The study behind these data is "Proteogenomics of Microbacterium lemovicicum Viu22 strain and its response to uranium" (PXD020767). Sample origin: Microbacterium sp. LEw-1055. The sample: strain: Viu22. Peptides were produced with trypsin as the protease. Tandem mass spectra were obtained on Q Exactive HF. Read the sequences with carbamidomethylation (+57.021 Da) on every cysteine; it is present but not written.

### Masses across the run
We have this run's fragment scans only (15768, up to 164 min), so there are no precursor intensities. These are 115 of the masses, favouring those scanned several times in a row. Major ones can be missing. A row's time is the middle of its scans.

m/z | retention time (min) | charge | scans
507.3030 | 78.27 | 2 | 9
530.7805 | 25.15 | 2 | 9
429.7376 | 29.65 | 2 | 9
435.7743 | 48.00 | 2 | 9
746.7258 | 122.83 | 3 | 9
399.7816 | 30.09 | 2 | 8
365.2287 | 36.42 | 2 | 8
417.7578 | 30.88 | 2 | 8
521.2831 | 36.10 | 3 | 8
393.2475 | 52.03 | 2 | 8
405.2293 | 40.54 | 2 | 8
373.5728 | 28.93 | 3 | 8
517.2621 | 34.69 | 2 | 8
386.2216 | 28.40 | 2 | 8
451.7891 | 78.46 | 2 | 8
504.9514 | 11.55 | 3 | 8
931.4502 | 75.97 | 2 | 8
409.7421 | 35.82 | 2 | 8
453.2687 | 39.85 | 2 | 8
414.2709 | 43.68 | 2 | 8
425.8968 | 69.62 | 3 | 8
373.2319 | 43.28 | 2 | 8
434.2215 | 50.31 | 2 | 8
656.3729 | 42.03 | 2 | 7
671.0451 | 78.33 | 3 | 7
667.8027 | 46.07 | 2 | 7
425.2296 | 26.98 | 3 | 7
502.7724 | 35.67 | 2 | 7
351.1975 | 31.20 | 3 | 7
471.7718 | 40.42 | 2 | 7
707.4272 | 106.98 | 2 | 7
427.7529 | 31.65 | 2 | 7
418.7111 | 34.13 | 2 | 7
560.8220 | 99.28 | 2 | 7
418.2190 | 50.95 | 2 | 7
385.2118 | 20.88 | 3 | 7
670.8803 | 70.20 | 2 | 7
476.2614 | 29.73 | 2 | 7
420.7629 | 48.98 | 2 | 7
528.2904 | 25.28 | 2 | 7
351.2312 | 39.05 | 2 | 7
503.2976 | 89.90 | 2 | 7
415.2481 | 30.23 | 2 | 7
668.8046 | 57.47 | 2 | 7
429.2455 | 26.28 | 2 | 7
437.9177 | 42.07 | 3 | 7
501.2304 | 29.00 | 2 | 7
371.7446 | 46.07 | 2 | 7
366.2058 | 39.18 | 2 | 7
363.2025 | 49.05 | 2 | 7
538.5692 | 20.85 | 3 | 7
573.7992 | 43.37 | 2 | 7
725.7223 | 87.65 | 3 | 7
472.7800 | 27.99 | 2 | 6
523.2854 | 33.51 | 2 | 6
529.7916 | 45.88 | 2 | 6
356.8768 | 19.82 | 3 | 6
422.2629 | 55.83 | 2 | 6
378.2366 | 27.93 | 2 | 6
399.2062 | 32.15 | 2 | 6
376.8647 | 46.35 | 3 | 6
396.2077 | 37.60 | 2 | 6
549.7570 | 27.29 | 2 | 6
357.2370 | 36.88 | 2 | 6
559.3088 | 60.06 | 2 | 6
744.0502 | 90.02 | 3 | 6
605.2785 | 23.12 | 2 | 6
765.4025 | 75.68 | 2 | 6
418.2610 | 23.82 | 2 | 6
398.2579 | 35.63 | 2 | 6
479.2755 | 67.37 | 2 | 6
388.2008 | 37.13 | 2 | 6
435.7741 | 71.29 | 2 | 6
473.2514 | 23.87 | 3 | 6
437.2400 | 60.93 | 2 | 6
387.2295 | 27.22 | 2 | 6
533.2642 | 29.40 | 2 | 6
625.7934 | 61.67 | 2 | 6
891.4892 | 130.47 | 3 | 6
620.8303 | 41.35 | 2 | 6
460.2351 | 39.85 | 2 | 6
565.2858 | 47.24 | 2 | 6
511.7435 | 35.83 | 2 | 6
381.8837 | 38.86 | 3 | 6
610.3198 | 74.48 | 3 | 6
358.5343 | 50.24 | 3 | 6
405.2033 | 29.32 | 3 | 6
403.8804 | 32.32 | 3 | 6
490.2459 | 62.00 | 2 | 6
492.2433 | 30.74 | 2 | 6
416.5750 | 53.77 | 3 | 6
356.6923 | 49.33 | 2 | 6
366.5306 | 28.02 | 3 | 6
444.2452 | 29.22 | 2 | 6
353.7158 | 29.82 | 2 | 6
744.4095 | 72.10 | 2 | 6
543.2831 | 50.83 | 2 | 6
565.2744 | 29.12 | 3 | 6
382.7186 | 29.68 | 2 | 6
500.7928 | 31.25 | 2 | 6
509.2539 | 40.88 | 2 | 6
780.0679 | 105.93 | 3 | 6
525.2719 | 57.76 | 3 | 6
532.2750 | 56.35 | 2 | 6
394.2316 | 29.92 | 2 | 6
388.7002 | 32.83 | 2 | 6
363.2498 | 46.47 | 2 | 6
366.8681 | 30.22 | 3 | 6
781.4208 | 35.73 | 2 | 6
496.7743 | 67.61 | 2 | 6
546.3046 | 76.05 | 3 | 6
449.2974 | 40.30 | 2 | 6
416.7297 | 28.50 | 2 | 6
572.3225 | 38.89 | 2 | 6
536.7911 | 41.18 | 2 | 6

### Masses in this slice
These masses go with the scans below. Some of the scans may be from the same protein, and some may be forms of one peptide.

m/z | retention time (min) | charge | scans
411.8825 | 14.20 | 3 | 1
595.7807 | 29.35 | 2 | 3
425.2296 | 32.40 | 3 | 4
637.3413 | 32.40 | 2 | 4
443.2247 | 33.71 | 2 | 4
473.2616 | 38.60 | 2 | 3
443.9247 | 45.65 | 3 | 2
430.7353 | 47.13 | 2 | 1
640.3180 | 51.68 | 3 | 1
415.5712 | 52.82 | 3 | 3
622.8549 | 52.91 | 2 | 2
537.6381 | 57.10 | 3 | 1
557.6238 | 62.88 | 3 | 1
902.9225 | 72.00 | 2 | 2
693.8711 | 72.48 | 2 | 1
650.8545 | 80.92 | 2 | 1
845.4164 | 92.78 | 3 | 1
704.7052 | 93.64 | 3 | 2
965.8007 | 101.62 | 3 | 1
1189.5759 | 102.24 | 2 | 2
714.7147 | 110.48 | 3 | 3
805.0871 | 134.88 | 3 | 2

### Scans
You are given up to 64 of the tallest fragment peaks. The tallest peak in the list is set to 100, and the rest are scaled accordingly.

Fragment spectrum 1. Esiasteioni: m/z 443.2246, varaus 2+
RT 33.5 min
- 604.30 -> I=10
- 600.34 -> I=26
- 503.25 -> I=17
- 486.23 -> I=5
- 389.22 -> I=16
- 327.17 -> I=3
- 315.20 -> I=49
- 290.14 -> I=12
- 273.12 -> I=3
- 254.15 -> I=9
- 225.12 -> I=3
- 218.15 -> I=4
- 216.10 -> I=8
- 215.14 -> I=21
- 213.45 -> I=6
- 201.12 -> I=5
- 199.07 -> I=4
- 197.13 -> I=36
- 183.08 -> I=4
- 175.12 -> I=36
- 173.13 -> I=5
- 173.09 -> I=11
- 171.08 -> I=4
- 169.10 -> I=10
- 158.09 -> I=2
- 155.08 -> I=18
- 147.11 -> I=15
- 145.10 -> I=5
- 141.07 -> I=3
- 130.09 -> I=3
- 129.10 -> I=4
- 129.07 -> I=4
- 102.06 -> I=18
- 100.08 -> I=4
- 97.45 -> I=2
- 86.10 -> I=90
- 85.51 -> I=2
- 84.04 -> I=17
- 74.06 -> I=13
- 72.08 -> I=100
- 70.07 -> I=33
Candidates:
* [-17.0265]-QAVTNVDR 0.99
Identified fragments:
72.08 → Imm-V
74.06 → Imm-T
84.04 → a1
155.08 → a2
158.09 → y1-NH3
175.12 → y1
183.08 → b2
254.15 → a3
273.12 → y2-NH3
290.14 → y2
389.22 → y3
486.23 → y4-NH3
503.25 → y4
604.30 → y5

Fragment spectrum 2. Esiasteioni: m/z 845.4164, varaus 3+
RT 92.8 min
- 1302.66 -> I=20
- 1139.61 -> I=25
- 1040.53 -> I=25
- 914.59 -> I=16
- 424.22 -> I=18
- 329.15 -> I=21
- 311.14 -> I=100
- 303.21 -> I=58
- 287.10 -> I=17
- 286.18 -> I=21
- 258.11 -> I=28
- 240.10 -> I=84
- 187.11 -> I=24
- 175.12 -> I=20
Candidates:
* EQAIINGDIDYYVGTYSITDKR 0.85
Identified fragments:
175.12 → y1
240.10 → b2-H2O
258.11 → b2
287.10 → int. NGD
303.21 → y2
311.14 → b3-H2O
329.15 → b3
424.22 → b4-H2O
1040.53 → y9
1139.61 → y10

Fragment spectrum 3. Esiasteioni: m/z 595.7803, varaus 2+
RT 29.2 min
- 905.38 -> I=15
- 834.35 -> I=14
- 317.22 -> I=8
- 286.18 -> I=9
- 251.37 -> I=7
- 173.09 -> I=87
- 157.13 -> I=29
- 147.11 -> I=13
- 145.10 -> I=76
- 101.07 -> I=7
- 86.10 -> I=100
Candidates:
* TALAGDDDDAVK 0.90
Identified fragments:
86.10 → Imm-L/I
145.10 → a2
147.11 → y1
173.09 → b2
286.18 → b3
317.22 → y3
834.35 → y8
905.38 → y9

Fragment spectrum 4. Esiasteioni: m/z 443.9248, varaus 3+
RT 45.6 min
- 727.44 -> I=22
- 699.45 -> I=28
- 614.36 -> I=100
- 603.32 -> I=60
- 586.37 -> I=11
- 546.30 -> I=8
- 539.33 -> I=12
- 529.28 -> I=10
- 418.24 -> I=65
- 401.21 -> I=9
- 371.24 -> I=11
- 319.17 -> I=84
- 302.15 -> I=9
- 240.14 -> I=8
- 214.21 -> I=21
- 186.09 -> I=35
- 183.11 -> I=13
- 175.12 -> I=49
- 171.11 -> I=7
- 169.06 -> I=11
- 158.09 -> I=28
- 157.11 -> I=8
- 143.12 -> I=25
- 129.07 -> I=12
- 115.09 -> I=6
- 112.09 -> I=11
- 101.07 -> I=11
Candidates:
* RITVSGLGQVGSR 0.99
Identified fragments:
101.07 → Imm-Q
112.09 → Imm-R-NH3
143.12 → int. GL-CO
157.11 → y1-H2O
158.09 → y1-NH3
171.11 → int. GL
175.12 → y1
186.09 → int. GQ
302.15 → y3-NH3
319.17 → y3
371.24 → b3
401.21 → y4-NH3
418.24 → y4
529.28 → y5-NH3
539.33 → b5-H2O
546.30 → y5
603.32 → y6
614.36 → b6
699.45 → a7
727.44 → b7

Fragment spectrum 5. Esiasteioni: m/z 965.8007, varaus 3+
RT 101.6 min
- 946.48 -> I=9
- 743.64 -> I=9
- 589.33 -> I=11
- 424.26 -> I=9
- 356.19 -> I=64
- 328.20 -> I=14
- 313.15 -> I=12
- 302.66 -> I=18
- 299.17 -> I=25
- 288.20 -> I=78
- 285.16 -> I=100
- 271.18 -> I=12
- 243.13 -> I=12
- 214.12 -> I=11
Candidates:
* AVNALEEDYTQLTDEELRSETAELR 0.60
Identified fragments:
214.12 → int. VN
243.13 → int. LE
271.18 → y2-NH3
285.16 → b3
288.20 → y2
299.17 → int. NAL
328.20 → a4
356.19 → b4
589.33 → y5

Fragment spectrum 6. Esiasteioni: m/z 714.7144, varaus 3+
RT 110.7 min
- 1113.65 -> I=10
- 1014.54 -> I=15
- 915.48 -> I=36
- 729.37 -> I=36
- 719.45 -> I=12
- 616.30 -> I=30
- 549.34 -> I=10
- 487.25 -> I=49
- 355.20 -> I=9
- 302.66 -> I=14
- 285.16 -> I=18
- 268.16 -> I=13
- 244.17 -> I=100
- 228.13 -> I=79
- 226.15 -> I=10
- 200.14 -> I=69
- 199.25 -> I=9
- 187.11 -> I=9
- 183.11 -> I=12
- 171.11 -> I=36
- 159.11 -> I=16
Candidates:
* AVGIDLGTTNSVVSVLEGGEPK 0.90
Identified fragments:
171.11 → b2
187.11 → y3++
200.14 → a3
226.15 → y2-H2O
228.13 → b3
244.17 → y2
355.20 → y3-H2O
487.25 → y5
616.30 → y6
729.37 → y7
915.48 → y9
1014.54 → y10

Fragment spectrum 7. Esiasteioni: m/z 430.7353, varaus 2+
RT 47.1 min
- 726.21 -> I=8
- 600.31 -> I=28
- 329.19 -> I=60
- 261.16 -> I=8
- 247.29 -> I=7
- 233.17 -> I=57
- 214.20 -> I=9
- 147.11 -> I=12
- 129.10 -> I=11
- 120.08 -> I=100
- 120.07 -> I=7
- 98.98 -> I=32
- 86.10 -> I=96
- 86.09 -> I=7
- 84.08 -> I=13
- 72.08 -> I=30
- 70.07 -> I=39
Candidates:
* FIGVDGPR 0.75
Identified fragments:
70.07 → Imm-P
72.08 → Imm-V
86.10 → Imm-L/I
120.08 → Imm-F
233.17 → a2
261.16 → b2
329.19 → y3
600.31 → y6

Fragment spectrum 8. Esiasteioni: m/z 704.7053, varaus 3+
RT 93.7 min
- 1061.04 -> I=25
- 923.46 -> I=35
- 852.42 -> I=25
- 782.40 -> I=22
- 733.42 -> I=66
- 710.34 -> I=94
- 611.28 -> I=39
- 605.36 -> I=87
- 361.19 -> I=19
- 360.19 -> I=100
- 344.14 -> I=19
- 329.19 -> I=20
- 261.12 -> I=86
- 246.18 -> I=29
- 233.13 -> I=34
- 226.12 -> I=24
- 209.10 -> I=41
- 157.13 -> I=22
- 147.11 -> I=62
Candidates:
* AHTTAEVAAALDDLGAPYVVK 0.90
Identified fragments:
147.11 → y1
209.10 → b2
226.12 → int. GAP
233.13 → int. PY-CO
246.18 → y2
261.12 → int. PY
344.14 → int. LDD
360.19 → int. PYV
605.36 → y5
611.28 → b6
710.34 → b7
733.42 → y7
852.42 → b9
923.46 → b10

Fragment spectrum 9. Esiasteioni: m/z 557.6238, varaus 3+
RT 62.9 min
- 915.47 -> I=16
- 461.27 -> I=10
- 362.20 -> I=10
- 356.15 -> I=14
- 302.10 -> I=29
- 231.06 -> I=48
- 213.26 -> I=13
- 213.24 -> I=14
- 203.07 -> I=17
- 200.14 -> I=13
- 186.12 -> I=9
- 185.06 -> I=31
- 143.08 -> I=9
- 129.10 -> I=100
Candidates:
* DDAAAAKLPEEVVSAGK 0.90
Identified fragments:
129.10 → y1-H2O
186.12 → y2-H2O
203.07 → a2
231.06 → b2
302.10 → b3
356.15 → int. PEE
362.20 → y4
461.27 → y5
915.47 → y9

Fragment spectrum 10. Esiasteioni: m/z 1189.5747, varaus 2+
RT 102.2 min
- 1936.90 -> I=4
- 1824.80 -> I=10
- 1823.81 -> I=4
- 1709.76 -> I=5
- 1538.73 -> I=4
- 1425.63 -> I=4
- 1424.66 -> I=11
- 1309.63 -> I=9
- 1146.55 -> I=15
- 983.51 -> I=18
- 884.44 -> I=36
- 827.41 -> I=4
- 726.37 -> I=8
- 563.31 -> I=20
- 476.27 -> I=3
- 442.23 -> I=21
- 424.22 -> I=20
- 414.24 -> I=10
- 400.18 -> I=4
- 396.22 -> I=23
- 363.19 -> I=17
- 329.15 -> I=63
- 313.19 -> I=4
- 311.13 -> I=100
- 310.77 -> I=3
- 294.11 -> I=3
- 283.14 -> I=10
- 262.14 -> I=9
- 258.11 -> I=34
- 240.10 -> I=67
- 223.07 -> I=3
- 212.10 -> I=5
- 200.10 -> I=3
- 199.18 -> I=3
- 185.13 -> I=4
Relative to scan 2, the neutral mass is about 156.09 Da lighter. Shared peaks include that scan's b2 and b3. Shifted by that mass: that scan's y9 to 884.44 (y8 here), y10 to 983.51 (y9 here).
Candidates:
* EQAIINGDIDYYVGTYSITDK 0.95
Identified fragments:
185.13 → int. AI
200.10 → int. QA
240.10 → b2-H2O
258.11 → b2
262.14 → y2
311.13 → b3-H2O
313.19 → int. QAI
329.15 → b3
363.19 → y3
400.18 → int. INGD
414.24 → a4
424.22 → b4-H2O
442.23 → b4
476.27 → y4
563.31 → y5
726.37 → b7
827.41 → y7
884.44 → y8
983.51 → y9
1146.55 → y10
1309.63 → y11
1424.66 → y12
1709.76 → y15
1823.81 → y16
1936.90 → y17

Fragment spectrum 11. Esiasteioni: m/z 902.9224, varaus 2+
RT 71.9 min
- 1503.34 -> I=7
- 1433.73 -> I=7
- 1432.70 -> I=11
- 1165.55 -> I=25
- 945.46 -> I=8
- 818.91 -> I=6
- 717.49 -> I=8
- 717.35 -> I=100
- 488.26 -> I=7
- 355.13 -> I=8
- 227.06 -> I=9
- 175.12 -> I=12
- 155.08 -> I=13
Candidates:
* EDQPGLGYLDPTTNER 0.90
Identified fragments:
155.08 → int. PG
175.12 → y1
227.06 → b2-H2O
355.13 → b3-H2O
717.35 → y6
945.46 → y8
1165.55 → y10
1432.70 → y13

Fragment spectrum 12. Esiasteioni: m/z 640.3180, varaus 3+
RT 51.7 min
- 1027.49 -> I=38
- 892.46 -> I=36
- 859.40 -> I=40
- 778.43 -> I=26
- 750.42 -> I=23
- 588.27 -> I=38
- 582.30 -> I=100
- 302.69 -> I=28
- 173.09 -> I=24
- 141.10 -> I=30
Candidates:
* VRPDGGPVNPAGVDYYSR 0.90
Identified fragments:
582.30 → b6
588.27 → y4
750.42 → a8
778.43 → b8
859.40 → y7
892.46 → b9
1027.49 → y9

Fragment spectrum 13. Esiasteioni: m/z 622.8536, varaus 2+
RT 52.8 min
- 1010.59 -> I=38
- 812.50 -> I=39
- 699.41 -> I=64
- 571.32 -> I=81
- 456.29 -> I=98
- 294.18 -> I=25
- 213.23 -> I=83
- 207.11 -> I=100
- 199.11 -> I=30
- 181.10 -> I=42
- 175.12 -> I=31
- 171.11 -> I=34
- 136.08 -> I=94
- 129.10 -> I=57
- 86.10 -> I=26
Candidates:
* YAPTIKDLAPR 0.99
Identified fragments:
86.10 → Imm-L/I
136.08 → Imm-Y
171.11 → int. PT-CO
175.12 → y1
181.10 → int. PT-H2O
199.11 → int. PT
207.11 → a2
456.29 → y4
571.32 → y5
699.41 → y6
812.50 → y7

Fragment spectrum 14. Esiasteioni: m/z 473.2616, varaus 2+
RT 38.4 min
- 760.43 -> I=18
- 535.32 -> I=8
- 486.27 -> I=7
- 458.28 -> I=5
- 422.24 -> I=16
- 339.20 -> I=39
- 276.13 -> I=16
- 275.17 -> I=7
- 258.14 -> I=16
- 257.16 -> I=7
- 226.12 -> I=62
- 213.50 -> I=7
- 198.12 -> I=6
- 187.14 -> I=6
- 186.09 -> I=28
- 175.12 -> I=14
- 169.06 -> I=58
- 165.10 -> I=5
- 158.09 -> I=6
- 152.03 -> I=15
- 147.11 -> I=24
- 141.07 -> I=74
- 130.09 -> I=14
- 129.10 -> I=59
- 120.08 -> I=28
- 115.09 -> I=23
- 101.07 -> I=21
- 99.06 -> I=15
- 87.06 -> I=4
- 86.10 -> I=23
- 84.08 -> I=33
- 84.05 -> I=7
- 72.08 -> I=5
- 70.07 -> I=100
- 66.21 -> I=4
Candidates:
* ANPQLFQK 0.99
Identified fragments:
70.07 → Imm-P
84.05 → Imm-Q-NH3
84.08 → Imm-K-NH3
86.10 → Imm-L/I
87.06 → Imm-N
101.07 → Imm-Q
120.08 → Imm-F
129.10 → y1-H2O
130.09 → y1-NH3
147.11 → y1
158.09 → a2
169.06 → b2-NH3
186.09 → b2
198.12 → int. PQ-CO
226.12 → int. PQ
257.16 → y2-H2O
258.14 → y2-NH3
275.17 → y2
276.13 → int. FQ
339.20 → int. PQL
422.24 → y3
486.27 → int. PQLF
535.32 → y4
760.43 → y6

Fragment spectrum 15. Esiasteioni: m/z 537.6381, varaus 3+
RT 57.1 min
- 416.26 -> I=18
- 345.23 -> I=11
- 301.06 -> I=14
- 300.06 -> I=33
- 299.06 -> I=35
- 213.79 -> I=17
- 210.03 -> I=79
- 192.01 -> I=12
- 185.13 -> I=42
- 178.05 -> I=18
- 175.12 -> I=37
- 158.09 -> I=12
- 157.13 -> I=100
Candidates:
* ALVNVREEGGAVALGR 0.90
Identified fragments:
157.13 → a2
158.09 → y1-NH3
175.12 → y1
185.13 → b2
345.23 → y3
416.26 → y4

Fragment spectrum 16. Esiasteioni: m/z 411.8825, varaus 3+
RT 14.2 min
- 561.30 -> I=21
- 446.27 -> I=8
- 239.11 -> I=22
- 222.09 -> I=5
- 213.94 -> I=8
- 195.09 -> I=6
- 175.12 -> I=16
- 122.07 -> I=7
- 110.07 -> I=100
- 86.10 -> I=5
Candidates:
* THSPLHDTAVR 0.90
Identified fragments:
86.10 → Imm-L/I
110.07 → Imm-H
175.12 → y1
239.11 → b2
446.27 → y4
561.30 → y5

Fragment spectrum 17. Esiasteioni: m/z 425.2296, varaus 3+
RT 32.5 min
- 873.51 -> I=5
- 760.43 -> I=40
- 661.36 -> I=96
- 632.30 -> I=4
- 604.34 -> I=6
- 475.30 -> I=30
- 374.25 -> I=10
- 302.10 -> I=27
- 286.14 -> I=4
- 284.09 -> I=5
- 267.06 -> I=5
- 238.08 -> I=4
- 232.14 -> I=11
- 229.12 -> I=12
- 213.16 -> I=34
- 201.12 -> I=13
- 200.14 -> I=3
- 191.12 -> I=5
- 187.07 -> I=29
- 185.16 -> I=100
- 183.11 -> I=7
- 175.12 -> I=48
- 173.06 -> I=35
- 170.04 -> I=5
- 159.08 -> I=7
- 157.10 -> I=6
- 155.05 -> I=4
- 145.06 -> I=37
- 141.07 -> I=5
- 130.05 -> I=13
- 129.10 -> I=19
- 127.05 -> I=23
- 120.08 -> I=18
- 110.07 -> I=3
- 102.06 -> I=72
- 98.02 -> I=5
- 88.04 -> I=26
Candidates:
* DGEVLVGETAKR 0.99
Identified fragments:
88.04 → a1
102.06 → Imm-E
129.10 → int. VG-CO
145.06 → a2
155.05 → b2-H2O
157.10 → int. VG
159.08 → int. GE-CO
173.06 → b2
175.12 → y1
185.16 → int. VL-CO
187.07 → int. GE
200.14 → int. AK
201.12 → int. EV-CO
213.16 → int. VL
229.12 → int. EV
284.09 → b3-H2O
286.14 → int. GEV
302.10 → b3
374.25 → y3
475.30 → y4
604.34 → y5
661.36 → y6
760.43 → y7
873.51 → y8

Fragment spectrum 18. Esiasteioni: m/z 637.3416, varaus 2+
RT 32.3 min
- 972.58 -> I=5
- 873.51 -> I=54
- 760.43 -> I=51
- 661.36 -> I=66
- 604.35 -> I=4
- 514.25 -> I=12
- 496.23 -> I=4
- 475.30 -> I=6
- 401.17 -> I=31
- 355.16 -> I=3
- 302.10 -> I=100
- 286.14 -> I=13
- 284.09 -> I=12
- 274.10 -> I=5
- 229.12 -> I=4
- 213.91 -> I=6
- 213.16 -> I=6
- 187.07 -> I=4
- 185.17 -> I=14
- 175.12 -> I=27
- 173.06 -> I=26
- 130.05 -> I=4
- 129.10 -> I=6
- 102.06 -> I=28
Same neutral mass as scan 17, in a different charge state and at about the same time. Shared peaks include scan 17's b2, b3, y1, y4, y5, y6, y7 and y8.
Candidates:
* DGEVLVGETAKR 0.99
Identified fragments:
102.06 → Imm-E
173.06 → b2
175.12 → y1
185.17 → int. VL-CO
187.07 → int. GE
213.16 → int. VL
229.12 → int. EV
274.10 → a3
284.09 → b3-H2O
286.14 → int. GEV
302.10 → b3
401.17 → b4
475.30 → y4
496.23 → b5-H2O
514.25 → b5
604.35 → y5
661.36 → y6
760.43 → y7
873.51 → y8
972.58 → y9

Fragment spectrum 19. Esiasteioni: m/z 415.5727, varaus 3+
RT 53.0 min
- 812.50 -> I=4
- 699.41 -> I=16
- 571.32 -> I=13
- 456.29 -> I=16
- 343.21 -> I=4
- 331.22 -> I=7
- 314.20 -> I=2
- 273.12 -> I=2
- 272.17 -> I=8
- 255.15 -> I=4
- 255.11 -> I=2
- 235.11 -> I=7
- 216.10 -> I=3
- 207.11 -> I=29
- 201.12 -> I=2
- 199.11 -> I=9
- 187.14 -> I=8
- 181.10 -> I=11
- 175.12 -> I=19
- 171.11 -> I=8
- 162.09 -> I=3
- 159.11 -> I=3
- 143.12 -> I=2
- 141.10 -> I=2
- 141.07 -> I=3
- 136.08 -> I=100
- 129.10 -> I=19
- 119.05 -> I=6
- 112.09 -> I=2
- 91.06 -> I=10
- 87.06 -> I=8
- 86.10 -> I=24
Same neutral mass as scan 13, at another charge and at about the same time. Recurring here: scan 13's y1, y4, y5, y6 and y7.
Candidates:
* YAPTIKDLAPR 0.99
Identified fragments:
86.10 → Imm-L/I
112.09 → Imm-R-NH3
136.08 → Imm-Y
171.11 → int. PT-CO
175.12 → y1
181.10 → int. PT-H2O
199.11 → int. PT
207.11 → a2
235.11 → b2
255.15 → y2-NH3
272.17 → y2
343.21 → y3
456.29 → y4
571.32 → y5
699.41 → y6
812.50 → y7

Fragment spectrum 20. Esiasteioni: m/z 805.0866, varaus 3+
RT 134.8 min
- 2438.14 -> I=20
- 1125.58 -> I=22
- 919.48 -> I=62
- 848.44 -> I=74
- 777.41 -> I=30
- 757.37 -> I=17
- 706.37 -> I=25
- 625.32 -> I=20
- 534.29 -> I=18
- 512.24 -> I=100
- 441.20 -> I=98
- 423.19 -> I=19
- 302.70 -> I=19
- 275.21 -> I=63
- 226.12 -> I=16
Candidates:
* [-17.0265]-QLTDAIEKLEQELAAATASGDKK 0.90
Identified fragments:
275.21 → y2
423.19 → b4-H2O
441.20 → b4
512.24 → b5
534.29 → y5
625.32 → b6
706.37 → y7
777.41 → y8
848.44 → y9
919.48 → y10

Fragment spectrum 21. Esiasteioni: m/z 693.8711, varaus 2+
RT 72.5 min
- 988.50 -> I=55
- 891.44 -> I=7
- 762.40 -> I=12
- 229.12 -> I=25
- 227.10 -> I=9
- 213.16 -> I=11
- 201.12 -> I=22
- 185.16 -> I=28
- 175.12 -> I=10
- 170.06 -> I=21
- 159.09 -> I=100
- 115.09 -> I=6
Candidates:
* IVWPEAAGSSTLR 0.90
Identified fragments:
159.09 → Imm-W
175.12 → y1
185.16 → a2
213.16 → b2
227.10 → int. PE
762.40 → y8
891.44 → y9
988.50 → y10

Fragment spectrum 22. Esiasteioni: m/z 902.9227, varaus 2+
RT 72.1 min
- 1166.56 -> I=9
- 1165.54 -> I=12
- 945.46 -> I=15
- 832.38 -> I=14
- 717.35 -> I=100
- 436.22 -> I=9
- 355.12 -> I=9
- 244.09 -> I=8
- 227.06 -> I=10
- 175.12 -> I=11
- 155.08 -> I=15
The same precursor as scan 11 and at about the same time. Recurring here: that scan's y1, y6, y8 and y10.
Candidates:
* EDQPGLGYLDPTTNER 0.90
Identified fragments:
155.08 → int. PG
175.12 → y1
227.06 → b2-H2O
244.09 → int. DQ
355.12 → b3-H2O
717.35 → y6
832.38 → y7
945.46 → y8
1165.54 → y10

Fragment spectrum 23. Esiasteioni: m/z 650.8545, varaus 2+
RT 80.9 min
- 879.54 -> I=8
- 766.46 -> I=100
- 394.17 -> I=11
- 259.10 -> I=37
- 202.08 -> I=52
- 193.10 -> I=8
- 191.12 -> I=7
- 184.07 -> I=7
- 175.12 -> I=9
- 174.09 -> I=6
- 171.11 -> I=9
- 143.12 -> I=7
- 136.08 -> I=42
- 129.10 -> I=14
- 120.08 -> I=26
Candidates:
* NSGYLPGINLPR 0.90
Identified fragments:
136.08 → Imm-Y
143.12 → int. GI-CO
171.11 → int. GI
174.09 → a2
175.12 → y1
184.07 → b2-H2O
202.08 → b2
259.10 → b3
766.46 → y7
879.54 → y8

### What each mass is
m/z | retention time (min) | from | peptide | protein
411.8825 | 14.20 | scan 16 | THSPLHDTAVR | -
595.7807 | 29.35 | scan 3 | TALAGDDDDAVK | dnaK
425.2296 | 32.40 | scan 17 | DGEVLVGETAKR | dnaK
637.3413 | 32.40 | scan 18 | DGEVLVGETAKR | dnaK
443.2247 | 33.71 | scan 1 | [-17.0265]-QAVTNVDR | dnaK
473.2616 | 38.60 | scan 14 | ANPQLFQK | -
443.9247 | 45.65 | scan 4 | RITVSGLGQVGSR | -
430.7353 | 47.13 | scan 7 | FIGVDGPR (uncertain) | -
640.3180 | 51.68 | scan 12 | VRPDGGPVNPAGVDYYSR | -
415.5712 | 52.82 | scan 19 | YAPTIKDLAPR | Succinate dehydrogenase flavoprotein subunit (A0A147EXT3)
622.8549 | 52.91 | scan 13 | YAPTIKDLAPR | Succinate dehydrogenase flavoprotein subunit (A0A147EXT3)
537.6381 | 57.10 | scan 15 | ALVNVREEGGAVALGR | -
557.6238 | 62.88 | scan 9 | DDAAAAKLPEEVVSAGK | -
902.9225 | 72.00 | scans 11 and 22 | EDQPGLGYLDPTTNER | -
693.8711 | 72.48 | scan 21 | IVWPEAAGSSTLR | -
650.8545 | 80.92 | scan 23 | NSGYLPGINLPR | -
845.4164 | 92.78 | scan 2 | EQAIINGDIDYYVGTYSITDKR | ABC transporter substrate-binding protein (A0A4Y3QHR8)
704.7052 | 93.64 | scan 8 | AHTTAEVAAALDDLGAPYVVK | -
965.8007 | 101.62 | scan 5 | AVNALEEDYTQLTDEELRSETAELR (uncertain) | -
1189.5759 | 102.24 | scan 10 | EQAIINGDIDYYVGTYSITDK | ABC transporter substrate-binding protein (A0A4Y3QHR8)
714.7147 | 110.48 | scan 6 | AVGIDLGTTNSVVSVLEGGEPK | dnaK
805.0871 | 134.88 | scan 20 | [-17.0265]-QLTDAIEKLEQELAAATASGDKK | -

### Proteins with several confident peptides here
- Scans 1, 3, 6, 17 and 18: 4 peptides of Chaperone protein DnaK (dnaK, A0A147F7I9, Microbacterium testaceum). These scans cover residues 4-25, 45-64 and 550-561 of its 623 residues.
- Scans 2 and 10: 2 peptides of ABC transporter substrate-binding protein (MTE01_06400, A0A4Y3QHR8, Microbacterium testaceum). These scans cover residues 126-147 of its 306 residues.